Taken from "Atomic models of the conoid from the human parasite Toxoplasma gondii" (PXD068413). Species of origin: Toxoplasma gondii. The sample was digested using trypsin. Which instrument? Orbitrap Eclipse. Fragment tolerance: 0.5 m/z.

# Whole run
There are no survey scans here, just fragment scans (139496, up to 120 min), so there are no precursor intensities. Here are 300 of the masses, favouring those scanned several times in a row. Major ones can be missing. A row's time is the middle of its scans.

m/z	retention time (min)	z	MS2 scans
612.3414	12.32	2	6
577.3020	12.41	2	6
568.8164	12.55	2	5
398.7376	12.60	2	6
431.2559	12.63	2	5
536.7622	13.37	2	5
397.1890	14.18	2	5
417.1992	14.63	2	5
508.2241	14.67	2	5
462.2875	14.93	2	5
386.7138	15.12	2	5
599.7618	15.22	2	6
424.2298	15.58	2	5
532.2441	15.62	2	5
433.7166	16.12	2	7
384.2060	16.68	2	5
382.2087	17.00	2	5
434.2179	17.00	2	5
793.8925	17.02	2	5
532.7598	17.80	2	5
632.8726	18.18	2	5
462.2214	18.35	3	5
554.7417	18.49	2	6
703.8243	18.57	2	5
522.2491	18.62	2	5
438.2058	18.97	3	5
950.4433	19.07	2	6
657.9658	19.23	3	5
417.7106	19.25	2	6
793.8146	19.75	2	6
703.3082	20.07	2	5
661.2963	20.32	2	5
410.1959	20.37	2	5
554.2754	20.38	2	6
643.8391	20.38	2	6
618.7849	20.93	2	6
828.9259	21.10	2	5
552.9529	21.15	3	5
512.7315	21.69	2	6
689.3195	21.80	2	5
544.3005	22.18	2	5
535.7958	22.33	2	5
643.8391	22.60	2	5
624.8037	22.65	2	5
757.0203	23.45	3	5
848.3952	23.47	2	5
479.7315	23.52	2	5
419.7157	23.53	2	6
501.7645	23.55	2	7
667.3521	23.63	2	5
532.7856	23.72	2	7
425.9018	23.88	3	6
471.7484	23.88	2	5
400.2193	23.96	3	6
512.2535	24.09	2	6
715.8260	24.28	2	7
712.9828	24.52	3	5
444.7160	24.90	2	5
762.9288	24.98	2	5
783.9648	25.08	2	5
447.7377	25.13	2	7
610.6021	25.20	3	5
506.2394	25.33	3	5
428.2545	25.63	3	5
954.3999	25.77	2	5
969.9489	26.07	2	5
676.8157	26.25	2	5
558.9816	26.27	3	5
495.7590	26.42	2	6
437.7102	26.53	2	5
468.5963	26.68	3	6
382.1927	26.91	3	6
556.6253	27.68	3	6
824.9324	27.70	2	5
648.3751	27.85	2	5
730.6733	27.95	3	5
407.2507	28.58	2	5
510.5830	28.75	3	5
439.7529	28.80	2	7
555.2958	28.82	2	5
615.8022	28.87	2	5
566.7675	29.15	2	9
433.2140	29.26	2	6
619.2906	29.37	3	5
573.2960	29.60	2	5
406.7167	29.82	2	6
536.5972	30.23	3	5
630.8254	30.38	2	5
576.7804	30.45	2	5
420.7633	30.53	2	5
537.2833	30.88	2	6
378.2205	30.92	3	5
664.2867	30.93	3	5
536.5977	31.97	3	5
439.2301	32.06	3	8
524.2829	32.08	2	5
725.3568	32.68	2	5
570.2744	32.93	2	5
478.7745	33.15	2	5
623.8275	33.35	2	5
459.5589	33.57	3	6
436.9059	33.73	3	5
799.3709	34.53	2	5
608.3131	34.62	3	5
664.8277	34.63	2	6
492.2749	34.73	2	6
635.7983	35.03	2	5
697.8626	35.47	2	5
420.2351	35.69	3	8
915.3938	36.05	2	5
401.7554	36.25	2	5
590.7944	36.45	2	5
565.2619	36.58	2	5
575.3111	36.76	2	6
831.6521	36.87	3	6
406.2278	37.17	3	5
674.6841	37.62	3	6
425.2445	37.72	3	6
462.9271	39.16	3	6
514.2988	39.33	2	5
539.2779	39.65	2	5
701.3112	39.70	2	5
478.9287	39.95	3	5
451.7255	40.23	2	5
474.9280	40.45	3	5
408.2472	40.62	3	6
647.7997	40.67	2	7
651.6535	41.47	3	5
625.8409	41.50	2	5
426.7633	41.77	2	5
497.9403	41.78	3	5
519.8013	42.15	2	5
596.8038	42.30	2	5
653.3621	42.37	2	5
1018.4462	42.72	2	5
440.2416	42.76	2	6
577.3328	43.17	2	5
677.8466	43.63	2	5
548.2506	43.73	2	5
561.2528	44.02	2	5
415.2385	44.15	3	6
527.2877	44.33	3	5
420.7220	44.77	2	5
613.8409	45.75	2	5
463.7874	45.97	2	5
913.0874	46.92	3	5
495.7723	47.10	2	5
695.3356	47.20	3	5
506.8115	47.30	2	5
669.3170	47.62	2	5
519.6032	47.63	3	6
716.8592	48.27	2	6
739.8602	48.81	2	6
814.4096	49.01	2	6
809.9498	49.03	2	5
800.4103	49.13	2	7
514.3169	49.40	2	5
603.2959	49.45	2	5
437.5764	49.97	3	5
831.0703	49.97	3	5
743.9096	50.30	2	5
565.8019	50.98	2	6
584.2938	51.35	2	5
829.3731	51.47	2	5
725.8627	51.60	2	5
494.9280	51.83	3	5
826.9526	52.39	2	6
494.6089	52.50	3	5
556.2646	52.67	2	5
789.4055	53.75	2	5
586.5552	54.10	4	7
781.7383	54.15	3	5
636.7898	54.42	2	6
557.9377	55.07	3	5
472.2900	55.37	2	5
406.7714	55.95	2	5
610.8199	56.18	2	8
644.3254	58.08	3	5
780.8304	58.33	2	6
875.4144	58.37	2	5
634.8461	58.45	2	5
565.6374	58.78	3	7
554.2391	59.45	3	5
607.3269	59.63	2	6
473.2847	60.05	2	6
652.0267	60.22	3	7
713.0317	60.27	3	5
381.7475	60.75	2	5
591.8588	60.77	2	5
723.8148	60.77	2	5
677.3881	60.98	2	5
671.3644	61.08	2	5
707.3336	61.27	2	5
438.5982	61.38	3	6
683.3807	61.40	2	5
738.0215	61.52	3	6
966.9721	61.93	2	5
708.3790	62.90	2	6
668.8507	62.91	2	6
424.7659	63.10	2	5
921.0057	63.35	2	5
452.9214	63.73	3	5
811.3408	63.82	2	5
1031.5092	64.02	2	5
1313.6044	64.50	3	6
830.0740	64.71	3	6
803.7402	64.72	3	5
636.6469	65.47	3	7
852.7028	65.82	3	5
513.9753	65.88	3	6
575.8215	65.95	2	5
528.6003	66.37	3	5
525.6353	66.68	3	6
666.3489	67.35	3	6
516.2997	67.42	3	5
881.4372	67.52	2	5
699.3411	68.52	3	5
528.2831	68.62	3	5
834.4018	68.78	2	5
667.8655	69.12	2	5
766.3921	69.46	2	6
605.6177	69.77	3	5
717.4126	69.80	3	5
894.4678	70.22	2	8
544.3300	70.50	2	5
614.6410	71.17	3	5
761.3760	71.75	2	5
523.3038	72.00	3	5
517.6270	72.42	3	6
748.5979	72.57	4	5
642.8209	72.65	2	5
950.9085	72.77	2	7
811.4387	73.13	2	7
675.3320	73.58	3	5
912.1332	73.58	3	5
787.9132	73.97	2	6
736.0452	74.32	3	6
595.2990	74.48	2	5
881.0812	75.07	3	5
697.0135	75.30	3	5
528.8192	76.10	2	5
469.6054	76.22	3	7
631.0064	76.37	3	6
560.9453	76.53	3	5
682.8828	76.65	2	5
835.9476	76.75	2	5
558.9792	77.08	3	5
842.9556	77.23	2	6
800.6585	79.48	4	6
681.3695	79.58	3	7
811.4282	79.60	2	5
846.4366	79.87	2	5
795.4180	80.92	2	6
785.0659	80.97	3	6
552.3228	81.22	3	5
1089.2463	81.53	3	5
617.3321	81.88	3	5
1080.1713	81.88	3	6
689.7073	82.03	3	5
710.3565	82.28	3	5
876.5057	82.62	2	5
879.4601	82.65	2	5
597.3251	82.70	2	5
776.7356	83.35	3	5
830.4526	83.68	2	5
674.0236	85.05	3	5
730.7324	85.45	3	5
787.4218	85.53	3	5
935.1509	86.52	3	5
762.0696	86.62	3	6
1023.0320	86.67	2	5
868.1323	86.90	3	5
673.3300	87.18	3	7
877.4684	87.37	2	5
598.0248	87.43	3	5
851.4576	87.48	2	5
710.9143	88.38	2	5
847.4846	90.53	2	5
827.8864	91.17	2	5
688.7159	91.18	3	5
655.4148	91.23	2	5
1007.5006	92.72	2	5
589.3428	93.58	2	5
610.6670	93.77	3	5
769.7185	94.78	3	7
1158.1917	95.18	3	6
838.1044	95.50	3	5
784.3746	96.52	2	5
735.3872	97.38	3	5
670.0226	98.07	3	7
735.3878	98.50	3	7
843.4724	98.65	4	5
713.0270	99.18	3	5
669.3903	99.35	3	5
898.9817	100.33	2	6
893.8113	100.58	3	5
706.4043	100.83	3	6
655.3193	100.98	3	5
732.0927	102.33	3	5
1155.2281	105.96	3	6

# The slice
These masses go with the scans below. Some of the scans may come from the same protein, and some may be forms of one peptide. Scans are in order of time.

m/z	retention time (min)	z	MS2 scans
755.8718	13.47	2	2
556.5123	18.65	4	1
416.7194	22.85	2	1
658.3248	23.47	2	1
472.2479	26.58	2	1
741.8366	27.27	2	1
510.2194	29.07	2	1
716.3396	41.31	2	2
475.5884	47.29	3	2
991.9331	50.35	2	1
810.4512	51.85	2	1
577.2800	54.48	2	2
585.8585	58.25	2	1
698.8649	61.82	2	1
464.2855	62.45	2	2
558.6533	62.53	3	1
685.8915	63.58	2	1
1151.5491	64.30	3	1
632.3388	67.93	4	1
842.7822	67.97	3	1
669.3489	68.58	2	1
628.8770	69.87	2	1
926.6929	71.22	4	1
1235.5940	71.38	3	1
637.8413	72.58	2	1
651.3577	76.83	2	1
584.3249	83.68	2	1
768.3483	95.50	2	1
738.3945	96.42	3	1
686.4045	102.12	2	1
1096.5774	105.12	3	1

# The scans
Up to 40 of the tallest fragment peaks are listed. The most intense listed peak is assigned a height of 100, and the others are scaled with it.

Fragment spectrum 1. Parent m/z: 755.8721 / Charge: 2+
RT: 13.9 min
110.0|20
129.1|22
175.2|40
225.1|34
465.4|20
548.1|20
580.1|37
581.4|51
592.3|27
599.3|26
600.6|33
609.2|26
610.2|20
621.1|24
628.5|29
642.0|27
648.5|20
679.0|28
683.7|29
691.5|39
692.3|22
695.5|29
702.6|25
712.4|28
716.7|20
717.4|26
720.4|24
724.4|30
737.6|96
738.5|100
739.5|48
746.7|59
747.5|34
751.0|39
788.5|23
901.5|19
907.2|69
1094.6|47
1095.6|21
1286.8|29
Proposed peptide: SHASNILAHSSSSGR
Match probability: 99%
Other candidates: none close
Identified fragments: 110.0 is imm(H); 175.2 is y1; 225.1 is b2; 580.1 is y6; 592.3 is b6-H2O; 599.3 is y12-H2O^2; 712.4 is y14^2; 717.4 is y7; 746.7 is p-H2O^2; 788.5 is y8; 901.5 is y9; 1286.8 is y13

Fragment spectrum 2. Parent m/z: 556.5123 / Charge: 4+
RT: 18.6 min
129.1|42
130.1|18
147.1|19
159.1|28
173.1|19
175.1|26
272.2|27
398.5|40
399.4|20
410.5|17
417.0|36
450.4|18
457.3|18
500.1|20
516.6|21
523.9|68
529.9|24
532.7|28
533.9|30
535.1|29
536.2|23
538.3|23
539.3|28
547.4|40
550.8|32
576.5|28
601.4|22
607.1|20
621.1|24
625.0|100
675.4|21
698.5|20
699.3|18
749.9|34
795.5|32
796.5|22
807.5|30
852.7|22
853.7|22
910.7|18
Proposed peptide: VSAEPSSSETPSSAVSSHSPHR
Match probability: 90%
Other candidates: none close
Identified fragments: 159.1 is a2; 175.1 is y1; 417.0 is y12^3; 576.5 is y11^2; 625.0 is y12^2; 675.4 is y13^2; 807.5 is y7

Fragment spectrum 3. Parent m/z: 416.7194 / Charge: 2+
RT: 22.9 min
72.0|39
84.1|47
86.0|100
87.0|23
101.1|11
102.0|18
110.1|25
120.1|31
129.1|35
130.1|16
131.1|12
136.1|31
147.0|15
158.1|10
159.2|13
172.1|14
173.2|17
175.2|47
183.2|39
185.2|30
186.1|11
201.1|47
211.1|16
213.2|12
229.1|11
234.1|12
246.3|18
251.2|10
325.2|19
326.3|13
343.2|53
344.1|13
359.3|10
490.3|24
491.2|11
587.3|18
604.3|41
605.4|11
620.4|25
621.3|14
Proposed peptide: EVNFPAR
Match probability: 99%
Other candidates: none close
Identified fragments: 72.0 is imm(V); 102.0 is a1; 120.1 is imm(F); 158.1 is y1-NH3; 175.2 is y1; 201.1 is a2; 211.1 is b2-H2O; 229.1 is b2; 246.3 is y2; 325.2 is b3-H2O; 343.2 is y3 or b3; 490.3 is y4 or b4; 587.3 is b5; 604.3 is y5; 605.4 is y5 isotope

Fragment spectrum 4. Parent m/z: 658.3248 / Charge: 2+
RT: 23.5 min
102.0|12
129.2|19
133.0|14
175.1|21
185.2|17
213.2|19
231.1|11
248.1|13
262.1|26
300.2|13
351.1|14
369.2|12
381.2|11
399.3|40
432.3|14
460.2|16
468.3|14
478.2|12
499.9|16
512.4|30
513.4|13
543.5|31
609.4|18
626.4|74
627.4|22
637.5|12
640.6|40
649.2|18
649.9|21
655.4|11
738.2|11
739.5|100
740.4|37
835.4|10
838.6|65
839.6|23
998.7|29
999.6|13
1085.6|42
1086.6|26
Proposed peptide: ETSC[Carbamidomethyl]VLNLHSR
Match probability: 99%
Other candidates: none close
Identified fragments: 102.0 is a1; 175.1 is y1; 213.2 is b2-H2O; 231.1 is b2; 262.1 is y2; 300.2 is b3-H2O; 399.3 is y3; 460.2 is b4-H2O; 478.2 is b4; 499.9 is y8^2; 512.4 is y4; 513.4 is y4 isotope; 543.5 is y9^2; 609.4 is y5-NH3; 626.4 is y5; 627.4 is y5 isotope; 649.2 is p-H2O^2; 739.5 is y6; 740.4 is y6 isotope; 838.6 is y7; 839.6 is y7 isotope; 998.7 is y8; 999.6 is y8 isotope; 1085.6 is y9; 1086.6 is y9 isotope

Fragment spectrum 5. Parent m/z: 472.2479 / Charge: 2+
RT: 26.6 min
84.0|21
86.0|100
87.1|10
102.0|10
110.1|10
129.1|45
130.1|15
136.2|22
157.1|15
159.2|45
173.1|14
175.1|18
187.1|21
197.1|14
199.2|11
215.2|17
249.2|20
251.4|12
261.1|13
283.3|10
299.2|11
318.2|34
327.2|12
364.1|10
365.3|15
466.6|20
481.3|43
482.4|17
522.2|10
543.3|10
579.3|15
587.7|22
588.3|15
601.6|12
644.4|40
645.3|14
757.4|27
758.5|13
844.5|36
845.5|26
Proposed peptide: VSLYYGNK
Match probability: 99%
Other candidates: none close
Identified fragments: 86.0 is imm(L/I); 129.1 is y1-H2O; 136.2 is imm(Y); 159.2 is a2; 187.1 is b2; 261.1 is y2; 318.2 is y3; 481.3 is y4; 482.4 is y4 isotope; 644.4 is y5; 645.3 is y5 isotope; 757.4 is y6; 758.5 is y6 isotope; 844.5 is y7

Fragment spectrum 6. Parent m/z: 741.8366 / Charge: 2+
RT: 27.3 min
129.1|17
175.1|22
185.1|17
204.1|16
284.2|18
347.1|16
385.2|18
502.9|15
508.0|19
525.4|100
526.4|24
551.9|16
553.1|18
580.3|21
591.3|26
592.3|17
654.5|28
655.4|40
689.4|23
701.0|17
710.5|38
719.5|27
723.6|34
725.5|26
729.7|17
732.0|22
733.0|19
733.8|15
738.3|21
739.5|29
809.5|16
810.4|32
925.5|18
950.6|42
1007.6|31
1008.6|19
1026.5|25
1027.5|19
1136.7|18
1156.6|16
Proposed peptide: DAC[Carbamidomethyl]EGPQAEPPVGR
Match probability: 99%
Other candidates: none close
Identified fragments: 175.1 is y1; 347.1 is b3; 525.4 is y5; 526.4 is y5 isotope; 654.5 is y6; 725.5 is y7; 950.6 is y9; 1007.6 is y10; 1008.6 is y10 isotope; 1136.7 is y11

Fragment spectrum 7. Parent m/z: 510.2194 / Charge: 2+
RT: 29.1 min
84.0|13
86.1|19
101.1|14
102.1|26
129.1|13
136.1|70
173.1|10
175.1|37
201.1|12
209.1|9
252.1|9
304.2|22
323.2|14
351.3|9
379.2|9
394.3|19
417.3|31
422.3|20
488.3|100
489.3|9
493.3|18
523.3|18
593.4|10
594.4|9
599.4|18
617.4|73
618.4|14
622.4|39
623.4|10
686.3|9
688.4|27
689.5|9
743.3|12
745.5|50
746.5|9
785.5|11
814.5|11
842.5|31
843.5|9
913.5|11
Proposed peptide: no reliable match

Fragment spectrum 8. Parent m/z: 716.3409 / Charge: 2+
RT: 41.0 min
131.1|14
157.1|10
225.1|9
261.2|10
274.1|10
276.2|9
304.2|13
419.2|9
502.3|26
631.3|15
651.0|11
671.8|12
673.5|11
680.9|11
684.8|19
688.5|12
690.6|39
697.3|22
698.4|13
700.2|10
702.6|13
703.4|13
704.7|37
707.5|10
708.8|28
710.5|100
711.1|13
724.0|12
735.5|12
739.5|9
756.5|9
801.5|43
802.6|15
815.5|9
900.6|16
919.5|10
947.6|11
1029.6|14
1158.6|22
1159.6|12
Proposed peptide: LC[Carbamidomethyl]EEVGIEPETR
Match probability: 99%
Other candidates: none close
Identified fragments: 274.1 is b2; 276.2 is y2; 502.3 is y4; 631.3 is y5 or b5; 651.0 is y11-H2O^2; 688.5 is b6; 707.5 is p-H2O^2; 801.5 is y7; 802.6 is y7 isotope; 900.6 is y8; 1029.6 is y9; 1158.6 is y10; 1159.6 is y10 isotope

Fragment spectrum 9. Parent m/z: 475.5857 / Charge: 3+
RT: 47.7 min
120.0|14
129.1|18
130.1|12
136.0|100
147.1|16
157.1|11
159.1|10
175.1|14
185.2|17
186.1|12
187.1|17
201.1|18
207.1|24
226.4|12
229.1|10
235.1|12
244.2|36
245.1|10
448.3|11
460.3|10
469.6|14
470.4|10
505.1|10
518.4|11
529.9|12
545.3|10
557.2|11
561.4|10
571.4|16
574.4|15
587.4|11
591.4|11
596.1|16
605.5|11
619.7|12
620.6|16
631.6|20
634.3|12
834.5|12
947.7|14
Proposed peptide: YANELDKFVTPK
Match probability: 99%
Other candidates: none close
Identified fragments: 120.0 is imm(F); 129.1 is y1-H2O; 136.0 is imm(Y); 147.1 is y1; 207.1 is a2; 235.1 is b2; 244.2 is y2; 460.3 is b4-H2O; 469.6 is p-H2O^3; 591.4 is y5 or b10^2; 596.1 is y10^2; 631.6 is y11^2; 834.5 is y7; 947.7 is y8

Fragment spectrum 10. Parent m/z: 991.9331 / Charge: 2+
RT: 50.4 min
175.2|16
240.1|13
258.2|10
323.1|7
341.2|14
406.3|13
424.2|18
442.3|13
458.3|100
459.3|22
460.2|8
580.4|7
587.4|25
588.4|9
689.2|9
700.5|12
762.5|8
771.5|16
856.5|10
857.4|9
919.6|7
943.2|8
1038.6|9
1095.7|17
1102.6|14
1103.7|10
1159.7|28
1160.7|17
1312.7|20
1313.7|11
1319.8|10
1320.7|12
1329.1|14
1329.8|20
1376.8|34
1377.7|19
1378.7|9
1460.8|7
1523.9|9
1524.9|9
Proposed peptide: EQTTFGC[Carbamidomethyl]GPSM[Oxidation]ALEPADR
Match probability: 99%
Other candidates: none close
Identified fragments: 175.2 is y1; 240.1 is b2-H2O; 258.2 is b2; 341.2 is b3-H2O; 442.3 is b4-H2O; 458.3 is y4; 459.3 is y4 isotope; 580.4 is y11^2; 587.4 is y5; 588.4 is y5 isotope; 689.2 is y13^2; 700.5 is y6; 762.5 is y14^2; 771.5 is y7; 1102.6 is y10; 1103.7 is y10 isotope; 1159.7 is y11; 1160.7 is y11 isotope; 1319.8 is y12; 1376.8 is y13; 1377.7 is y13 isotope; 1523.9 is y14; 1524.9 is y14 isotope

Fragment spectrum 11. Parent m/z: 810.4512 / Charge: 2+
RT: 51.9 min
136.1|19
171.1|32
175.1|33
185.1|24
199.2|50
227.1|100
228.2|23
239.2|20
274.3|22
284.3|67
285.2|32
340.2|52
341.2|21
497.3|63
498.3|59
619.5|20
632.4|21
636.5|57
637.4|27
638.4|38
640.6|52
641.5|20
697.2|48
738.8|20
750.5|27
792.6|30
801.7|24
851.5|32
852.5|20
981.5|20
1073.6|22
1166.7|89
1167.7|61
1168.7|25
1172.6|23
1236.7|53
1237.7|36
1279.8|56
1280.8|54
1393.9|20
Proposed peptide: unidentified

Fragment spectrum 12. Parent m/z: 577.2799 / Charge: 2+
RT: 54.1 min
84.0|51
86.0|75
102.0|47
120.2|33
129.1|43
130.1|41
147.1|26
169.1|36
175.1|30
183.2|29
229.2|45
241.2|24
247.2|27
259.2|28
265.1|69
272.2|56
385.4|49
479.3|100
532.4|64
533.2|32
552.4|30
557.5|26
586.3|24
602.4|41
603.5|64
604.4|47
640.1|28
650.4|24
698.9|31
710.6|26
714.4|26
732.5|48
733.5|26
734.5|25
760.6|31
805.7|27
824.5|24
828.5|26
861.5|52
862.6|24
Proposed peptide: EYEEAFLPR
Match probability: 99%
Other candidates: none close
Identified fragments: 86.0 is imm(L/I); 120.2 is imm(F); 175.1 is y1; 265.1 is a2; 272.2 is y2; 385.4 is y3; 532.4 is y4; 586.3 is y5-NH3; 603.5 is y5; 714.4 is y6-H2O; 732.5 is y6; 733.5 is y6 isotope; 861.5 is y7; 862.6 is y7 isotope

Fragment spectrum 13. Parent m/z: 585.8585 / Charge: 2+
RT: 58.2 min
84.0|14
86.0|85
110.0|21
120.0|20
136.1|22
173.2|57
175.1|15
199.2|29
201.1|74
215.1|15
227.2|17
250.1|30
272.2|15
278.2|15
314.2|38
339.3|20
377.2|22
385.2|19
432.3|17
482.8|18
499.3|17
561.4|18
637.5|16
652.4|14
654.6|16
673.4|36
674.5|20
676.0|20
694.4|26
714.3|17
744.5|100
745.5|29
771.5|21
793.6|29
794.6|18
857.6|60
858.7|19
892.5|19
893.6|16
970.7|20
Proposed peptide: SLLLASPGTIAK
Match probability: 90%
Other candidates: none close
Identified fragments: 86.0 is imm(L/I); 173.2 is a2; 201.1 is b2; 314.2 is b3; 432.3 is y4; 673.4 is y7; 674.5 is y7 isotope; 744.5 is y8; 745.5 is y8 isotope; 857.6 is y9; 858.7 is y9 isotope; 970.7 is y10

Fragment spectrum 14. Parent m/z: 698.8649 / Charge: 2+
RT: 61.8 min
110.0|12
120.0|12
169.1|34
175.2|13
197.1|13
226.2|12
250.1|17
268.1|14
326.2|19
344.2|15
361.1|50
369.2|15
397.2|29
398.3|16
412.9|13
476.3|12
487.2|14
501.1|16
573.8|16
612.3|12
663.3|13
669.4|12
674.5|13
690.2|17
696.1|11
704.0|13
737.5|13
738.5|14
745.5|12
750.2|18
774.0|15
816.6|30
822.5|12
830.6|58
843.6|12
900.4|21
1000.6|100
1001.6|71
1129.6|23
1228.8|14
Proposed peptide: APVEPASAVVDWR
Match probability: 99%
Other candidates: none close
Identified fragments: 169.1 is b2; 175.2 is y1; 250.1 is b3-H2O; 268.1 is b3; 344.2 is y2-NH3; 361.1 is y2; 369.2 is a4; 397.2 is b4; 476.3 is y3 or b5-H2O; 501.1 is y9^2; 663.3 is y12^2; 674.5 is y5; 690.2 is p-H2O^2; 745.5 is y6; 822.5 is b9; 1000.6 is y9; 1001.6 is y9 isotope; 1129.6 is y10; 1228.8 is y11

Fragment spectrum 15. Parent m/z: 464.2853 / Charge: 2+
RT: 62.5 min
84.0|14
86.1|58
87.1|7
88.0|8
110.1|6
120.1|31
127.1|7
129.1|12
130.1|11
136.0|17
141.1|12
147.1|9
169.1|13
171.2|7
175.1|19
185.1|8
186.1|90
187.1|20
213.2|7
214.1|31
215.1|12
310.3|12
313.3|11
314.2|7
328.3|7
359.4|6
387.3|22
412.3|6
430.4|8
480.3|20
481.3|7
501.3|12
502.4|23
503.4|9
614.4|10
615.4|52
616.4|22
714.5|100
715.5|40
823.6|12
Proposed peptide: NVVLDVLR
Match probability: 99%
Other candidates: none close
Identified fragments: 86.1 is imm(L/I); 175.1 is y1; 186.1 is a2; 214.1 is b2; 313.3 is b3; 387.3 is y3; 502.4 is y4; 503.4 is y4 isotope; 615.4 is y5; 616.4 is y5 isotope; 714.5 is y6; 715.5 is y6 isotope

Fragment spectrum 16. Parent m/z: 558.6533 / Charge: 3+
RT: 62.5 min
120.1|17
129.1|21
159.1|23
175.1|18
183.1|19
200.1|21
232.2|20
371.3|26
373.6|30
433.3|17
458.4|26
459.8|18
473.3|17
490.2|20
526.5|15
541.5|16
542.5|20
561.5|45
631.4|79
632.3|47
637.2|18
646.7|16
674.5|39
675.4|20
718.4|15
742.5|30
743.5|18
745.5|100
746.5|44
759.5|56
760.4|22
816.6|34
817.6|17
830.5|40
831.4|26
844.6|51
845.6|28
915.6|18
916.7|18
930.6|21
Proposed peptide: FRGSLLAVAQASQLGR
Match probability: 99%
Other candidates: none close
Identified fragments: 175.1 is y1; 232.2 is y2; 373.6 is b7^2; 458.4 is b9^2; 473.3 is y4; 542.5 is y5-H2O; 561.5 is b5; 631.4 is y6; 674.5 is b6; 675.4 is b6 isotope; 742.5 is y7-NH3; 743.5 is y7-NH3 isotope; 745.5 is b7; 746.5 is b7 isotope; 759.5 is y7; 760.4 is y7 isotope; 830.5 is y8; 831.4 is y8 isotope; 844.6 is b8; 845.6 is b8 isotope; 915.6 is b9

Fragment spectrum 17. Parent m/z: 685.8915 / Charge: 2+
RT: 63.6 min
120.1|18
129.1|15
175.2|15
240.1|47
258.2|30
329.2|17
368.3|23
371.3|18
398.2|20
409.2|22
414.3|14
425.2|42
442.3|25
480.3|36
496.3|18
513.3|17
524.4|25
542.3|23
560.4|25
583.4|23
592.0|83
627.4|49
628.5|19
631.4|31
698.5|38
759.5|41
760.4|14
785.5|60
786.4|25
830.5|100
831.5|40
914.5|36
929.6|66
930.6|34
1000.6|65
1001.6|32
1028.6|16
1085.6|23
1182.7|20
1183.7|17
Relative to scan 16, the neutral mass is about 303.17 Da lighter. Shared peaks include scan 16's y1, y6, y7 and y8. Moved by the same mass: scan 16's b5 to 258.2 (b3 here), b6 to 371.3 (b4 here), b7 to 442.3 (b5 here).
Proposed peptide: GSLLAVAQASQLGR
Match probability: 99%
Other candidates: none close
Identified fragments: 175.2 is y1; 240.1 is b3-H2O; 258.2 is b3; 371.3 is b4; 414.3 is a5; 442.3 is b5; 513.3 is a6; 524.4 is b6-NH3; 542.3 is y5-H2O; 560.4 is y5; 631.4 is y6; 759.5 is y7; 760.4 is y7 isotope; 830.5 is y8; 831.5 is y8 isotope; 929.6 is y9; 930.6 is y9 isotope; 1000.6 is y10; 1001.6 is y10 isotope

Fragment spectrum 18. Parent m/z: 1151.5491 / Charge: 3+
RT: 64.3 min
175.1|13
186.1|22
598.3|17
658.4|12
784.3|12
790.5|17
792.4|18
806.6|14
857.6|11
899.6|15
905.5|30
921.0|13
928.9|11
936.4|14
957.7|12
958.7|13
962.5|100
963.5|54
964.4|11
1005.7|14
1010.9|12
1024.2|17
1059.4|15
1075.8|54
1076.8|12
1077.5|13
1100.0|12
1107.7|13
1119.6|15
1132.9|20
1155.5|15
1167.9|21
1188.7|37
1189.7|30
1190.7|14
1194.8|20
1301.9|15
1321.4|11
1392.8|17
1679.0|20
Proposed peptide: VGKEENSTAESTEQGQVDSSSLLLGDSGGETALR via the M+1 peak
Match probability: 40%
Other candidates: VGKEEN[Deamidated]STAESTEQGQVDSSSLLLGDSGGETALR, 15%; another sequence or form, 45%
Identified fragments for the first candidate: 175.1 is y1; 790.5 is y8; 899.6 is b9-NH3; 905.5 is y9; 962.5 is y10; 963.5 is y10 isotope; 1075.8 is y11; 1076.8 is y11 isotope; 1132.9 is b22^2; 1188.7 is y12; 1189.7 is y12 isotope; 1301.9 is y13

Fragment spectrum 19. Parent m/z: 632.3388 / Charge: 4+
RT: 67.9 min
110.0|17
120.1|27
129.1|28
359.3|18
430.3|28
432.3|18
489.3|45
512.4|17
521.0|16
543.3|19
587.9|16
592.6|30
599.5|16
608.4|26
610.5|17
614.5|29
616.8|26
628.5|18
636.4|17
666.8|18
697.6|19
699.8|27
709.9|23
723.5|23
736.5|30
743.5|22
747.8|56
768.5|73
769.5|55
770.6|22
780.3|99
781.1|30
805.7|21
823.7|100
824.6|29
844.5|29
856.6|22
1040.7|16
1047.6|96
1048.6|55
Proposed peptide: SALKPLSALSSSSLHPAGVSFGGAER
Match probability: 99%
Other candidates: none close
Identified fragments: 110.0 is imm(H); 120.1 is imm(F); 432.3 is y4; 489.3 is y5; 610.5 is b6; 636.4 is y6; 697.6 is b7; 709.9 is y22^3; 723.5 is y7; 736.5 is y15^2; 768.5 is b8; 780.3 is y16^2; 823.7 is y17^2; 1047.6 is y11; 1048.6 is y11 isotope

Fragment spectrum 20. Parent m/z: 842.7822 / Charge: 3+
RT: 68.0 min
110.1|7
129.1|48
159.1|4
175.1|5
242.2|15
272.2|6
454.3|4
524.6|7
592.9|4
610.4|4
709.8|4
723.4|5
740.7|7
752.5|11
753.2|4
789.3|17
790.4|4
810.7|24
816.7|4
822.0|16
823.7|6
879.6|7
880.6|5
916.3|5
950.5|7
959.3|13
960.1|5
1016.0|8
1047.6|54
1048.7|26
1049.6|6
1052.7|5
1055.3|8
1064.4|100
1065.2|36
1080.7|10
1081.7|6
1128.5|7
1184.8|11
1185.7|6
The same neutral mass as scan 19, in a different charge state and at about the same time. Recurring here: scan 19's b6, y7, y11 and y17^2.
Proposed peptide: SALKPLSALSSSSLHPAGVSFGGAER
Match probability: 99%
Other candidates: none close
Identified fragments: 110.1 is imm(H); 159.1 is b2; 175.1 is y1; 272.2 is b3; 524.6 is y11^2; 592.9 is y12^2; 610.4 is b6; 723.4 is y7; 752.5 is y23^3; 789.3 is b16^2; 823.7 is y17^2; 879.6 is y9; 880.6 is y9 isotope; 959.3 is y20^2; 1047.6 is y11; 1048.7 is y11 isotope; 1055.3 is y22-H2O^2; 1064.4 is y22^2; 1128.5 is y23^2; 1184.8 is y12 or y24^2

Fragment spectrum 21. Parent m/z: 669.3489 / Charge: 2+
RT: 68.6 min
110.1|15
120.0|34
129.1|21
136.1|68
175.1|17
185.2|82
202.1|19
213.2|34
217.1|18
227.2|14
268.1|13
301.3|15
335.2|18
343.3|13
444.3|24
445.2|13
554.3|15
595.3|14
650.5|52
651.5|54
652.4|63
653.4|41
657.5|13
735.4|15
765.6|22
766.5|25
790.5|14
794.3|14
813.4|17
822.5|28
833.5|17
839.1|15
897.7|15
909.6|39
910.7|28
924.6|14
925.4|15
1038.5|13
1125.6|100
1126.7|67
Proposed peptide: LVSESGLGFLC[Carbamidomethyl]R
Match probability: 99%
Other candidates: none close
Identified fragments: 120.0 is imm(F); 175.1 is y1; 185.2 is a2; 213.2 is b2; 335.2 is y2; 554.3 is y10-H2O^2; 595.3 is y4; 652.4 is y5; 765.6 is y6; 822.5 is y7; 909.6 is y8; 910.7 is y8 isotope; 1038.5 is y9; 1125.6 is y10; 1126.7 is y10 isotope

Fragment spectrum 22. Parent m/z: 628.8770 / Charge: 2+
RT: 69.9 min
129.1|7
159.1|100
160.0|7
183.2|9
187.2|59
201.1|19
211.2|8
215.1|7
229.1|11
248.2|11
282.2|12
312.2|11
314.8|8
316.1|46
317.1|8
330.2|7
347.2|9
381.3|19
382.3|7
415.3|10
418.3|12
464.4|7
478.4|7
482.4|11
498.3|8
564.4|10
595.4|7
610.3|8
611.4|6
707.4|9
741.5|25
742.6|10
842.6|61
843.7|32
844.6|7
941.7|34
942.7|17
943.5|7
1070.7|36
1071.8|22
Proposed peptide: SVEVTLPIAVTK
Match probability: 99%
Other candidates: none close
Identified fragments: 129.1 is y1-H2O; 159.1 is a2; 187.2 is b2; 248.2 is y2; 314.8 is y6^2; 316.1 is b3; 330.2 is y3-NH3; 347.2 is y3; 415.3 is b4; 418.3 is y4; 498.3 is b5-H2O; 610.3 is y6-H2O; 741.5 is y7; 742.6 is y7 isotope; 842.6 is y8; 843.7 is y8 isotope; 941.7 is y9; 942.7 is y9 isotope; 1070.7 is y10; 1071.8 is y10 isotope

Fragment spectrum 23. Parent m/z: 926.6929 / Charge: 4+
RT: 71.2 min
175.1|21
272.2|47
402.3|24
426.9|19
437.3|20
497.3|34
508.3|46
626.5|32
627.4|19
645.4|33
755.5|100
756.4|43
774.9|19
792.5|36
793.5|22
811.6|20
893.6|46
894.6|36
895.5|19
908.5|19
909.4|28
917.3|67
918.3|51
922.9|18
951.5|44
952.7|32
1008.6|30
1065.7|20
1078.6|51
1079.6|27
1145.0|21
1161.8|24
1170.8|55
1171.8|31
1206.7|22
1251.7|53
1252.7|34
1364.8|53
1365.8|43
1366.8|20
Proposed peptide: RGPNDSGAPVGQDLPGGPQAPGGPGGGFGAGQTFQDNLR
Match probability: 90%
Other candidates: none close
Identified fragments: 175.1 is y1; 402.3 is y3; 426.9 is b9^2; 626.5 is b13^2; 645.4 is y5; 755.5 is b8; 756.4 is b8 isotope; 792.5 is y6; 793.5 is y6 isotope; 811.6 is y16^2; 893.6 is y7; 917.3 is y19^2; 951.5 is b10; 1008.6 is b11; 1078.6 is y9; 1079.6 is y9 isotope; 1161.8 is y25-H2O^2; 1170.8 is y25^2; 1206.7 is y11; 1251.7 is b13; 1252.7 is b13 isotope; 1364.8 is b14; 1365.8 is b14 isotope

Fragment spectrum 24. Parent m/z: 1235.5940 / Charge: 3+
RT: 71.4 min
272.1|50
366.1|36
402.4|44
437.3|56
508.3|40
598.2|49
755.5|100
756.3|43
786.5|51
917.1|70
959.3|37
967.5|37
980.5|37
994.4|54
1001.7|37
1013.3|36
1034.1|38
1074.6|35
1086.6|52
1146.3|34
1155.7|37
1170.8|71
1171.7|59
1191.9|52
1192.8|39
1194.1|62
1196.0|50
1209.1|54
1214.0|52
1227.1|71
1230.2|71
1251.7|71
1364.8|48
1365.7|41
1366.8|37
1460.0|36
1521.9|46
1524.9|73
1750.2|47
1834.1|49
Proposed peptide: RGPNDSGAPVGQDLPGGPQAPGGPGGGFGAGQTFQDNLR via the M+1 peak
Match probability: 60%
Other candidates: another sequence or form, 40%
Identified fragments: 402.4 is y3; 755.5 is b8; 756.3 is b8 isotope; 917.1 is y19^2; 1170.8 is y25^2; 1227.1 is y26^2; 1251.7 is b13; 1364.8 is b14; 1365.7 is b14 isotope; 1524.9 is y15

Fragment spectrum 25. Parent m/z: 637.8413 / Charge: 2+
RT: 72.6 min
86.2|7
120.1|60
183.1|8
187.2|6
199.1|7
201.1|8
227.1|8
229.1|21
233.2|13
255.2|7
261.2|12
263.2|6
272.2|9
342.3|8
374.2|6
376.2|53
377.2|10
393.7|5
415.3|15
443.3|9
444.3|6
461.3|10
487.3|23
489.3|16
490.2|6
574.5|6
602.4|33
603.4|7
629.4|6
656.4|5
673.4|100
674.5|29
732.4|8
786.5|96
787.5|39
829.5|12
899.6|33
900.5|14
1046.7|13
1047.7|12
Proposed peptide: LDFLLADNTPR
Match probability: 99%
Other candidates: none close
Identified fragments: 120.1 is imm(F); 201.1 is a2; 229.1 is b2; 255.2 is y2-NH3; 272.2 is y2; 376.2 is b3; 377.2 is b3 isotope; 393.7 is y7^2; 461.3 is a4; 487.3 is y4; 489.3 is b4; 490.2 is b4 isotope; 574.5 is a5; 602.4 is y5; 603.4 is y5 isotope; 673.4 is y6 or b6; 786.5 is y7; 787.5 is y7 isotope; 899.6 is y8; 900.5 is y8 isotope; 1046.7 is y9

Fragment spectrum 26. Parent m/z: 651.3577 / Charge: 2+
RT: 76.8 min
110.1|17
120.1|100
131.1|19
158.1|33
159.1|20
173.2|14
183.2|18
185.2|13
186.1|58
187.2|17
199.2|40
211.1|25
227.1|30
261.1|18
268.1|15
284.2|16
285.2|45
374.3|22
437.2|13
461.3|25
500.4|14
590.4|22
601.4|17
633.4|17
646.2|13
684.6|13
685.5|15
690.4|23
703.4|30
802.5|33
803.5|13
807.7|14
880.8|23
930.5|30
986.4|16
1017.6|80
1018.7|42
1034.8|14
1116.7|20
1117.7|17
Proposed peptide: NAVSQVLESLGGK
Match probability: 99%
Other candidates: none close
Identified fragments: 158.1 is a2; 186.1 is b2; 261.1 is y3; 268.1 is b3-NH3; 285.2 is b3; 374.3 is y4; 461.3 is y5; 500.4 is b5 or y10-H2O^2; 590.4 is y6; 685.5 is y7-H2O; 703.4 is y7; 802.5 is y8; 803.5 is y8 isotope; 930.5 is y9; 1017.6 is y10; 1018.7 is y10 isotope; 1116.7 is y11; 1117.7 is y11 isotope

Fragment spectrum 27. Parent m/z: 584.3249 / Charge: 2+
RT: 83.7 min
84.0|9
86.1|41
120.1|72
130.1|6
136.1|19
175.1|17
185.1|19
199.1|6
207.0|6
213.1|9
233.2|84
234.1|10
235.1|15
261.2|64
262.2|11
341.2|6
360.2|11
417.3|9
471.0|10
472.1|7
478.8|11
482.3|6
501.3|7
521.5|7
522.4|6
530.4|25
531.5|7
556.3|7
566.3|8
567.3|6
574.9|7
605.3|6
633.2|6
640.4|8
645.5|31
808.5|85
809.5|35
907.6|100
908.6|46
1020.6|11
Proposed peptide: FLVYDLIER
Match probability: 99%
Other candidates: none close
Identified fragments: 86.1 is imm(L/I); 136.1 is imm(Y); 175.1 is y1; 233.2 is a2; 261.2 is b2; 360.2 is b3; 417.3 is y3; 530.4 is y4; 531.5 is y4 isotope; 645.5 is y5; 808.5 is y6; 809.5 is y6 isotope; 907.6 is y7; 908.6 is y7 isotope; 1020.6 is y8

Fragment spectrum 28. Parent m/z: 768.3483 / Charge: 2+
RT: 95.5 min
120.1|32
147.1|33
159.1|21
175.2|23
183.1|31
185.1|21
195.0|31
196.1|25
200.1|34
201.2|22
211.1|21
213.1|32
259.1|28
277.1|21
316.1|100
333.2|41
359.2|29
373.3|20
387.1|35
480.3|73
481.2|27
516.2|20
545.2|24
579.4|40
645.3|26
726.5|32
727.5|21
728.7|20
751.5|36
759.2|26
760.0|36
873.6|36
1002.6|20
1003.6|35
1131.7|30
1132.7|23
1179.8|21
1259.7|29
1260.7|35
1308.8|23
Proposed peptide: EM[Oxidation]GAEEFFVFWK
Match probability: 99%
Other candidates: none close
Identified fragments: 120.1 is imm(F); 147.1 is y1; 159.1 is imm(W); 259.1 is b2-H2O; 277.1 is b2; 316.1 is b3-H2O; 333.2 is y2; 387.1 is b4-H2O; 480.3 is y3; 481.2 is y3 isotope; 516.2 is b5-H2O; 579.4 is y4; 645.3 is b6-H2O; 726.5 is y5; 759.2 is p-H2O^2; 873.6 is y6; 1002.6 is y7; 1131.7 is y8; 1132.7 is y8 isotope; 1259.7 is y10

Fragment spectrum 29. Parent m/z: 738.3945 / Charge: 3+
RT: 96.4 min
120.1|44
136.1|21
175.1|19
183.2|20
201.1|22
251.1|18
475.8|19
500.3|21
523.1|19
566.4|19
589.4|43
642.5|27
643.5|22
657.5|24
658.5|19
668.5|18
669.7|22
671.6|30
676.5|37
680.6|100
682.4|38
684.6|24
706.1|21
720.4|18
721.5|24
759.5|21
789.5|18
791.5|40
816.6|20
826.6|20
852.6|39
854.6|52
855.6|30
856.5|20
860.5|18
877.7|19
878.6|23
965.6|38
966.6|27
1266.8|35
Proposed peptide: LPSPFLAGAPPSLSSDSPFLGR
Match probability: 90%
Other candidates: none close
Identified fragments: 120.1 is imm(F); 589.4 is y5; 668.5 is b14^2; 671.6 is y13-H2O^2; 676.5 is y6; 680.6 is y13^2; 791.5 is y7; 826.6 is a9; 852.6 is b18-H2O^2; 854.6 is b9; 855.6 is b9 isotope; 860.5 is y8-H2O; 878.6 is y8; 965.6 is y9; 966.6 is y9 isotope

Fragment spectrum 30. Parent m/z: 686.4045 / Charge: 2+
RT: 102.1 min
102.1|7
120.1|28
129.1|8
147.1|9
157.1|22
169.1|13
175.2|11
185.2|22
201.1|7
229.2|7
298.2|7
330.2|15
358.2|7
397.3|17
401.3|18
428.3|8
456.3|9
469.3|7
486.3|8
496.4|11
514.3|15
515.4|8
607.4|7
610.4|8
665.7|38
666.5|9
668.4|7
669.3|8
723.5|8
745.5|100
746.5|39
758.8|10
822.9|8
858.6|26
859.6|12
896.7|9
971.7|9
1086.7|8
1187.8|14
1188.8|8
Proposed peptide: AITDLLPLFVNR
Match probability: 95%
Other candidates: none close
Identified fragments: 120.1 is imm(F); 157.1 is y1-H2O or a2; 175.2 is y1; 185.2 is b2; 401.3 is b4; 496.4 is b5-H2O; 514.3 is b5; 610.4 is b6-NH3; 745.5 is y6; 746.5 is y6 isotope; 858.6 is y7; 859.6 is y7 isotope; 971.7 is y8; 1086.7 is y9; 1187.8 is y10; 1188.8 is y10 isotope

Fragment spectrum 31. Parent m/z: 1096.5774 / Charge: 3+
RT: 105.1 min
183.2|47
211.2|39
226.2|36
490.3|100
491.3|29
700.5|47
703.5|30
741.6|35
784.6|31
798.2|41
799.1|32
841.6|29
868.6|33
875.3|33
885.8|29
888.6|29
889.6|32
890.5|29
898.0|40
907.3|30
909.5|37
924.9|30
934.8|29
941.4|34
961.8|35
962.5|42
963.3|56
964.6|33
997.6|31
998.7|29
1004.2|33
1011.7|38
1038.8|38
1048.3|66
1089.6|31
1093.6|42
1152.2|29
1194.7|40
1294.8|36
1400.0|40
Proposed peptide: SDC[Carbamidomethyl]HVLSQGIRDLISLQVATPQPAPLPLSSS via the M+1 peak
Match probability: 90%
Other candidates: none close
Identified fragments: 490.3 is y5; 491.3 is y5 isotope; 700.5 is y7; 741.6 is b13^2; 798.2 is b14^2; 841.6 is b15^2; 868.6 is y9; 898.0 is b16^2; 909.5 is b8-H2O; 961.8 is b17^2; 1011.7 is b18^2; 1093.6 is y11; 1152.2 is y22^2; 1194.7 is y12

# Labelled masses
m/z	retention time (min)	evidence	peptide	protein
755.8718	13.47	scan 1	SHASNILAHSSSSGR	Transmembrane protein (S8EUS1)
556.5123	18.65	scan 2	VSAEPSSSETPSSAVSSHSPHR	GCN5B
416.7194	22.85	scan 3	EVNFPAR	Transmembrane protein (S8EUS1)
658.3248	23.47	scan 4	ETSC[Carbamidomethyl]VLNLHSR	Adaptin c-terminal domain-containing protein (S8F1V8)
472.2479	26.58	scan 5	VSLYYGNK	Adaptin c-terminal domain-containing protein (S8F1V8)
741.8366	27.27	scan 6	DAC[Carbamidomethyl]EGPQAEPPVGR	GCN5B
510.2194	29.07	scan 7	not assigned	-
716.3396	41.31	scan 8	LC[Carbamidomethyl]EEVGIEPETR	GCN5B
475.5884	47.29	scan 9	YANELDKFVTPK	GCN5B
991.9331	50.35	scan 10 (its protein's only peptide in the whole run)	EQTTFGC[Carbamidomethyl]GPSM[Oxidation]ALEPADR	SRS46 (rests on one peptide)
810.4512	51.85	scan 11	not assigned	-
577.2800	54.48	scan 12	EYEEAFLPR	DUF6832 domain-containing protein (A0A125YNS5)
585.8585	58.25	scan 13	SLLLASPGTIAK	GCN5B
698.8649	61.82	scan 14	APVEPASAVVDWR	Transmembrane protein (S8EUS1)
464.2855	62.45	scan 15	NVVLDVLR	Transmembrane protein (S8EUS1)
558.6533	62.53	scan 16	FRGSLLAVAQASQLGR	Adaptin c-terminal domain-containing protein (S8F1V8)
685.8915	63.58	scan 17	GSLLAVAQASQLGR	Adaptin c-terminal domain-containing protein (S8F1V8)
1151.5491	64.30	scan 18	VGKEENSTAESTEQGQVDSSSLLLGDSGGETALR via the M+1 peak (only a guess)	Transmembrane protein (S8EUS1), if the peptide is right
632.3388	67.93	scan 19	SALKPLSALSSSSLHPAGVSFGGAER	Adaptin c-terminal domain-containing protein (S8F1V8)
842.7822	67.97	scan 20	SALKPLSALSSSSLHPAGVSFGGAER	Adaptin c-terminal domain-containing protein (S8F1V8)
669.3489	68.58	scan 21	LVSESGLGFLC[Carbamidomethyl]R	GCN5B
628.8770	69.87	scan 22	SVEVTLPIAVTK	Adaptin c-terminal domain-containing protein (S8F1V8)
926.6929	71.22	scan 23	RGPNDSGAPVGQDLPGGPQAPGGPGGGFGAGQTFQDNLR	GCN5B
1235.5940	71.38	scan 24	RGPNDSGAPVGQDLPGGPQAPGGPGGGFGAGQTFQDNLR via the M+1 peak (uncertain)	GCN5B, if the peptide is right
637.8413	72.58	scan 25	LDFLLADNTPR	Adaptin c-terminal domain-containing protein (S8F1V8)
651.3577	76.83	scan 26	NAVSQVLESLGGK	Transmembrane protein (S8EUS1)
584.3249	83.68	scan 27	FLVYDLIER	DUF6832 domain-containing protein (A0A125YNS5)
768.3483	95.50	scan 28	EM[Oxidation]GAEEFFVFWK	Adaptin c-terminal domain-containing protein (S8F1V8)
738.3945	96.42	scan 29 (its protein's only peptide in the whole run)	LPSPFLAGAPPSLSSDSPFLGR	Uncharacterized protein (S8G5Z4) (rests on one peptide)
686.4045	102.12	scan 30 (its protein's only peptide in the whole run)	AITDLLPLFVNR	Poly(A)-specific ribonuclease PARN (S8GAC3) (rests on one peptide)
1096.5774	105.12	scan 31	SDC[Carbamidomethyl]HVLSQGIRDLISLQVATPQPAPLPLSSS via the M+1 peak	Adaptin c-terminal domain-containing protein (S8F1V8)

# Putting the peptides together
- Scans 1, 3, 14, 15 and 26: 5 peptides of Transmembrane protein (TGME49_311210, S8EUS1). These scans cover residues 289-301, 385-399, 892-898, 915-922 and 1166-1178 of its 1818 residues. Scan 18 may belong here too.
- Scans 2, 6, 8, 9, 13, 21 and 23: 7 peptides of histone acetyltransferase (GCN5B, S8F3V2). These scans cover residues 19-40, 321-334, 338-376, 549-560, 578-589, 607-618 and 973-984 of its 1032 residues. Scan 24 may belong here too.
- Scans 4, 5, 16, 17, 19, 20, 22, 25, 28 and 31: 9 peptides of Adaptin c-terminal domain-containing protein (TGME49_272600, S8F1V8). These scans cover residues 1269-1294, 1449-1456, 1513-1535, 1541-1552, 1560-1586 and 1642-1672 of its 1672 residues.
- Scans 12 and 27: 2 peptides of DUF6832 domain-containing protein (TGME49_267040, A0A125YNS5). These scans cover residues 5-13 and 99-107 of its 475 residues.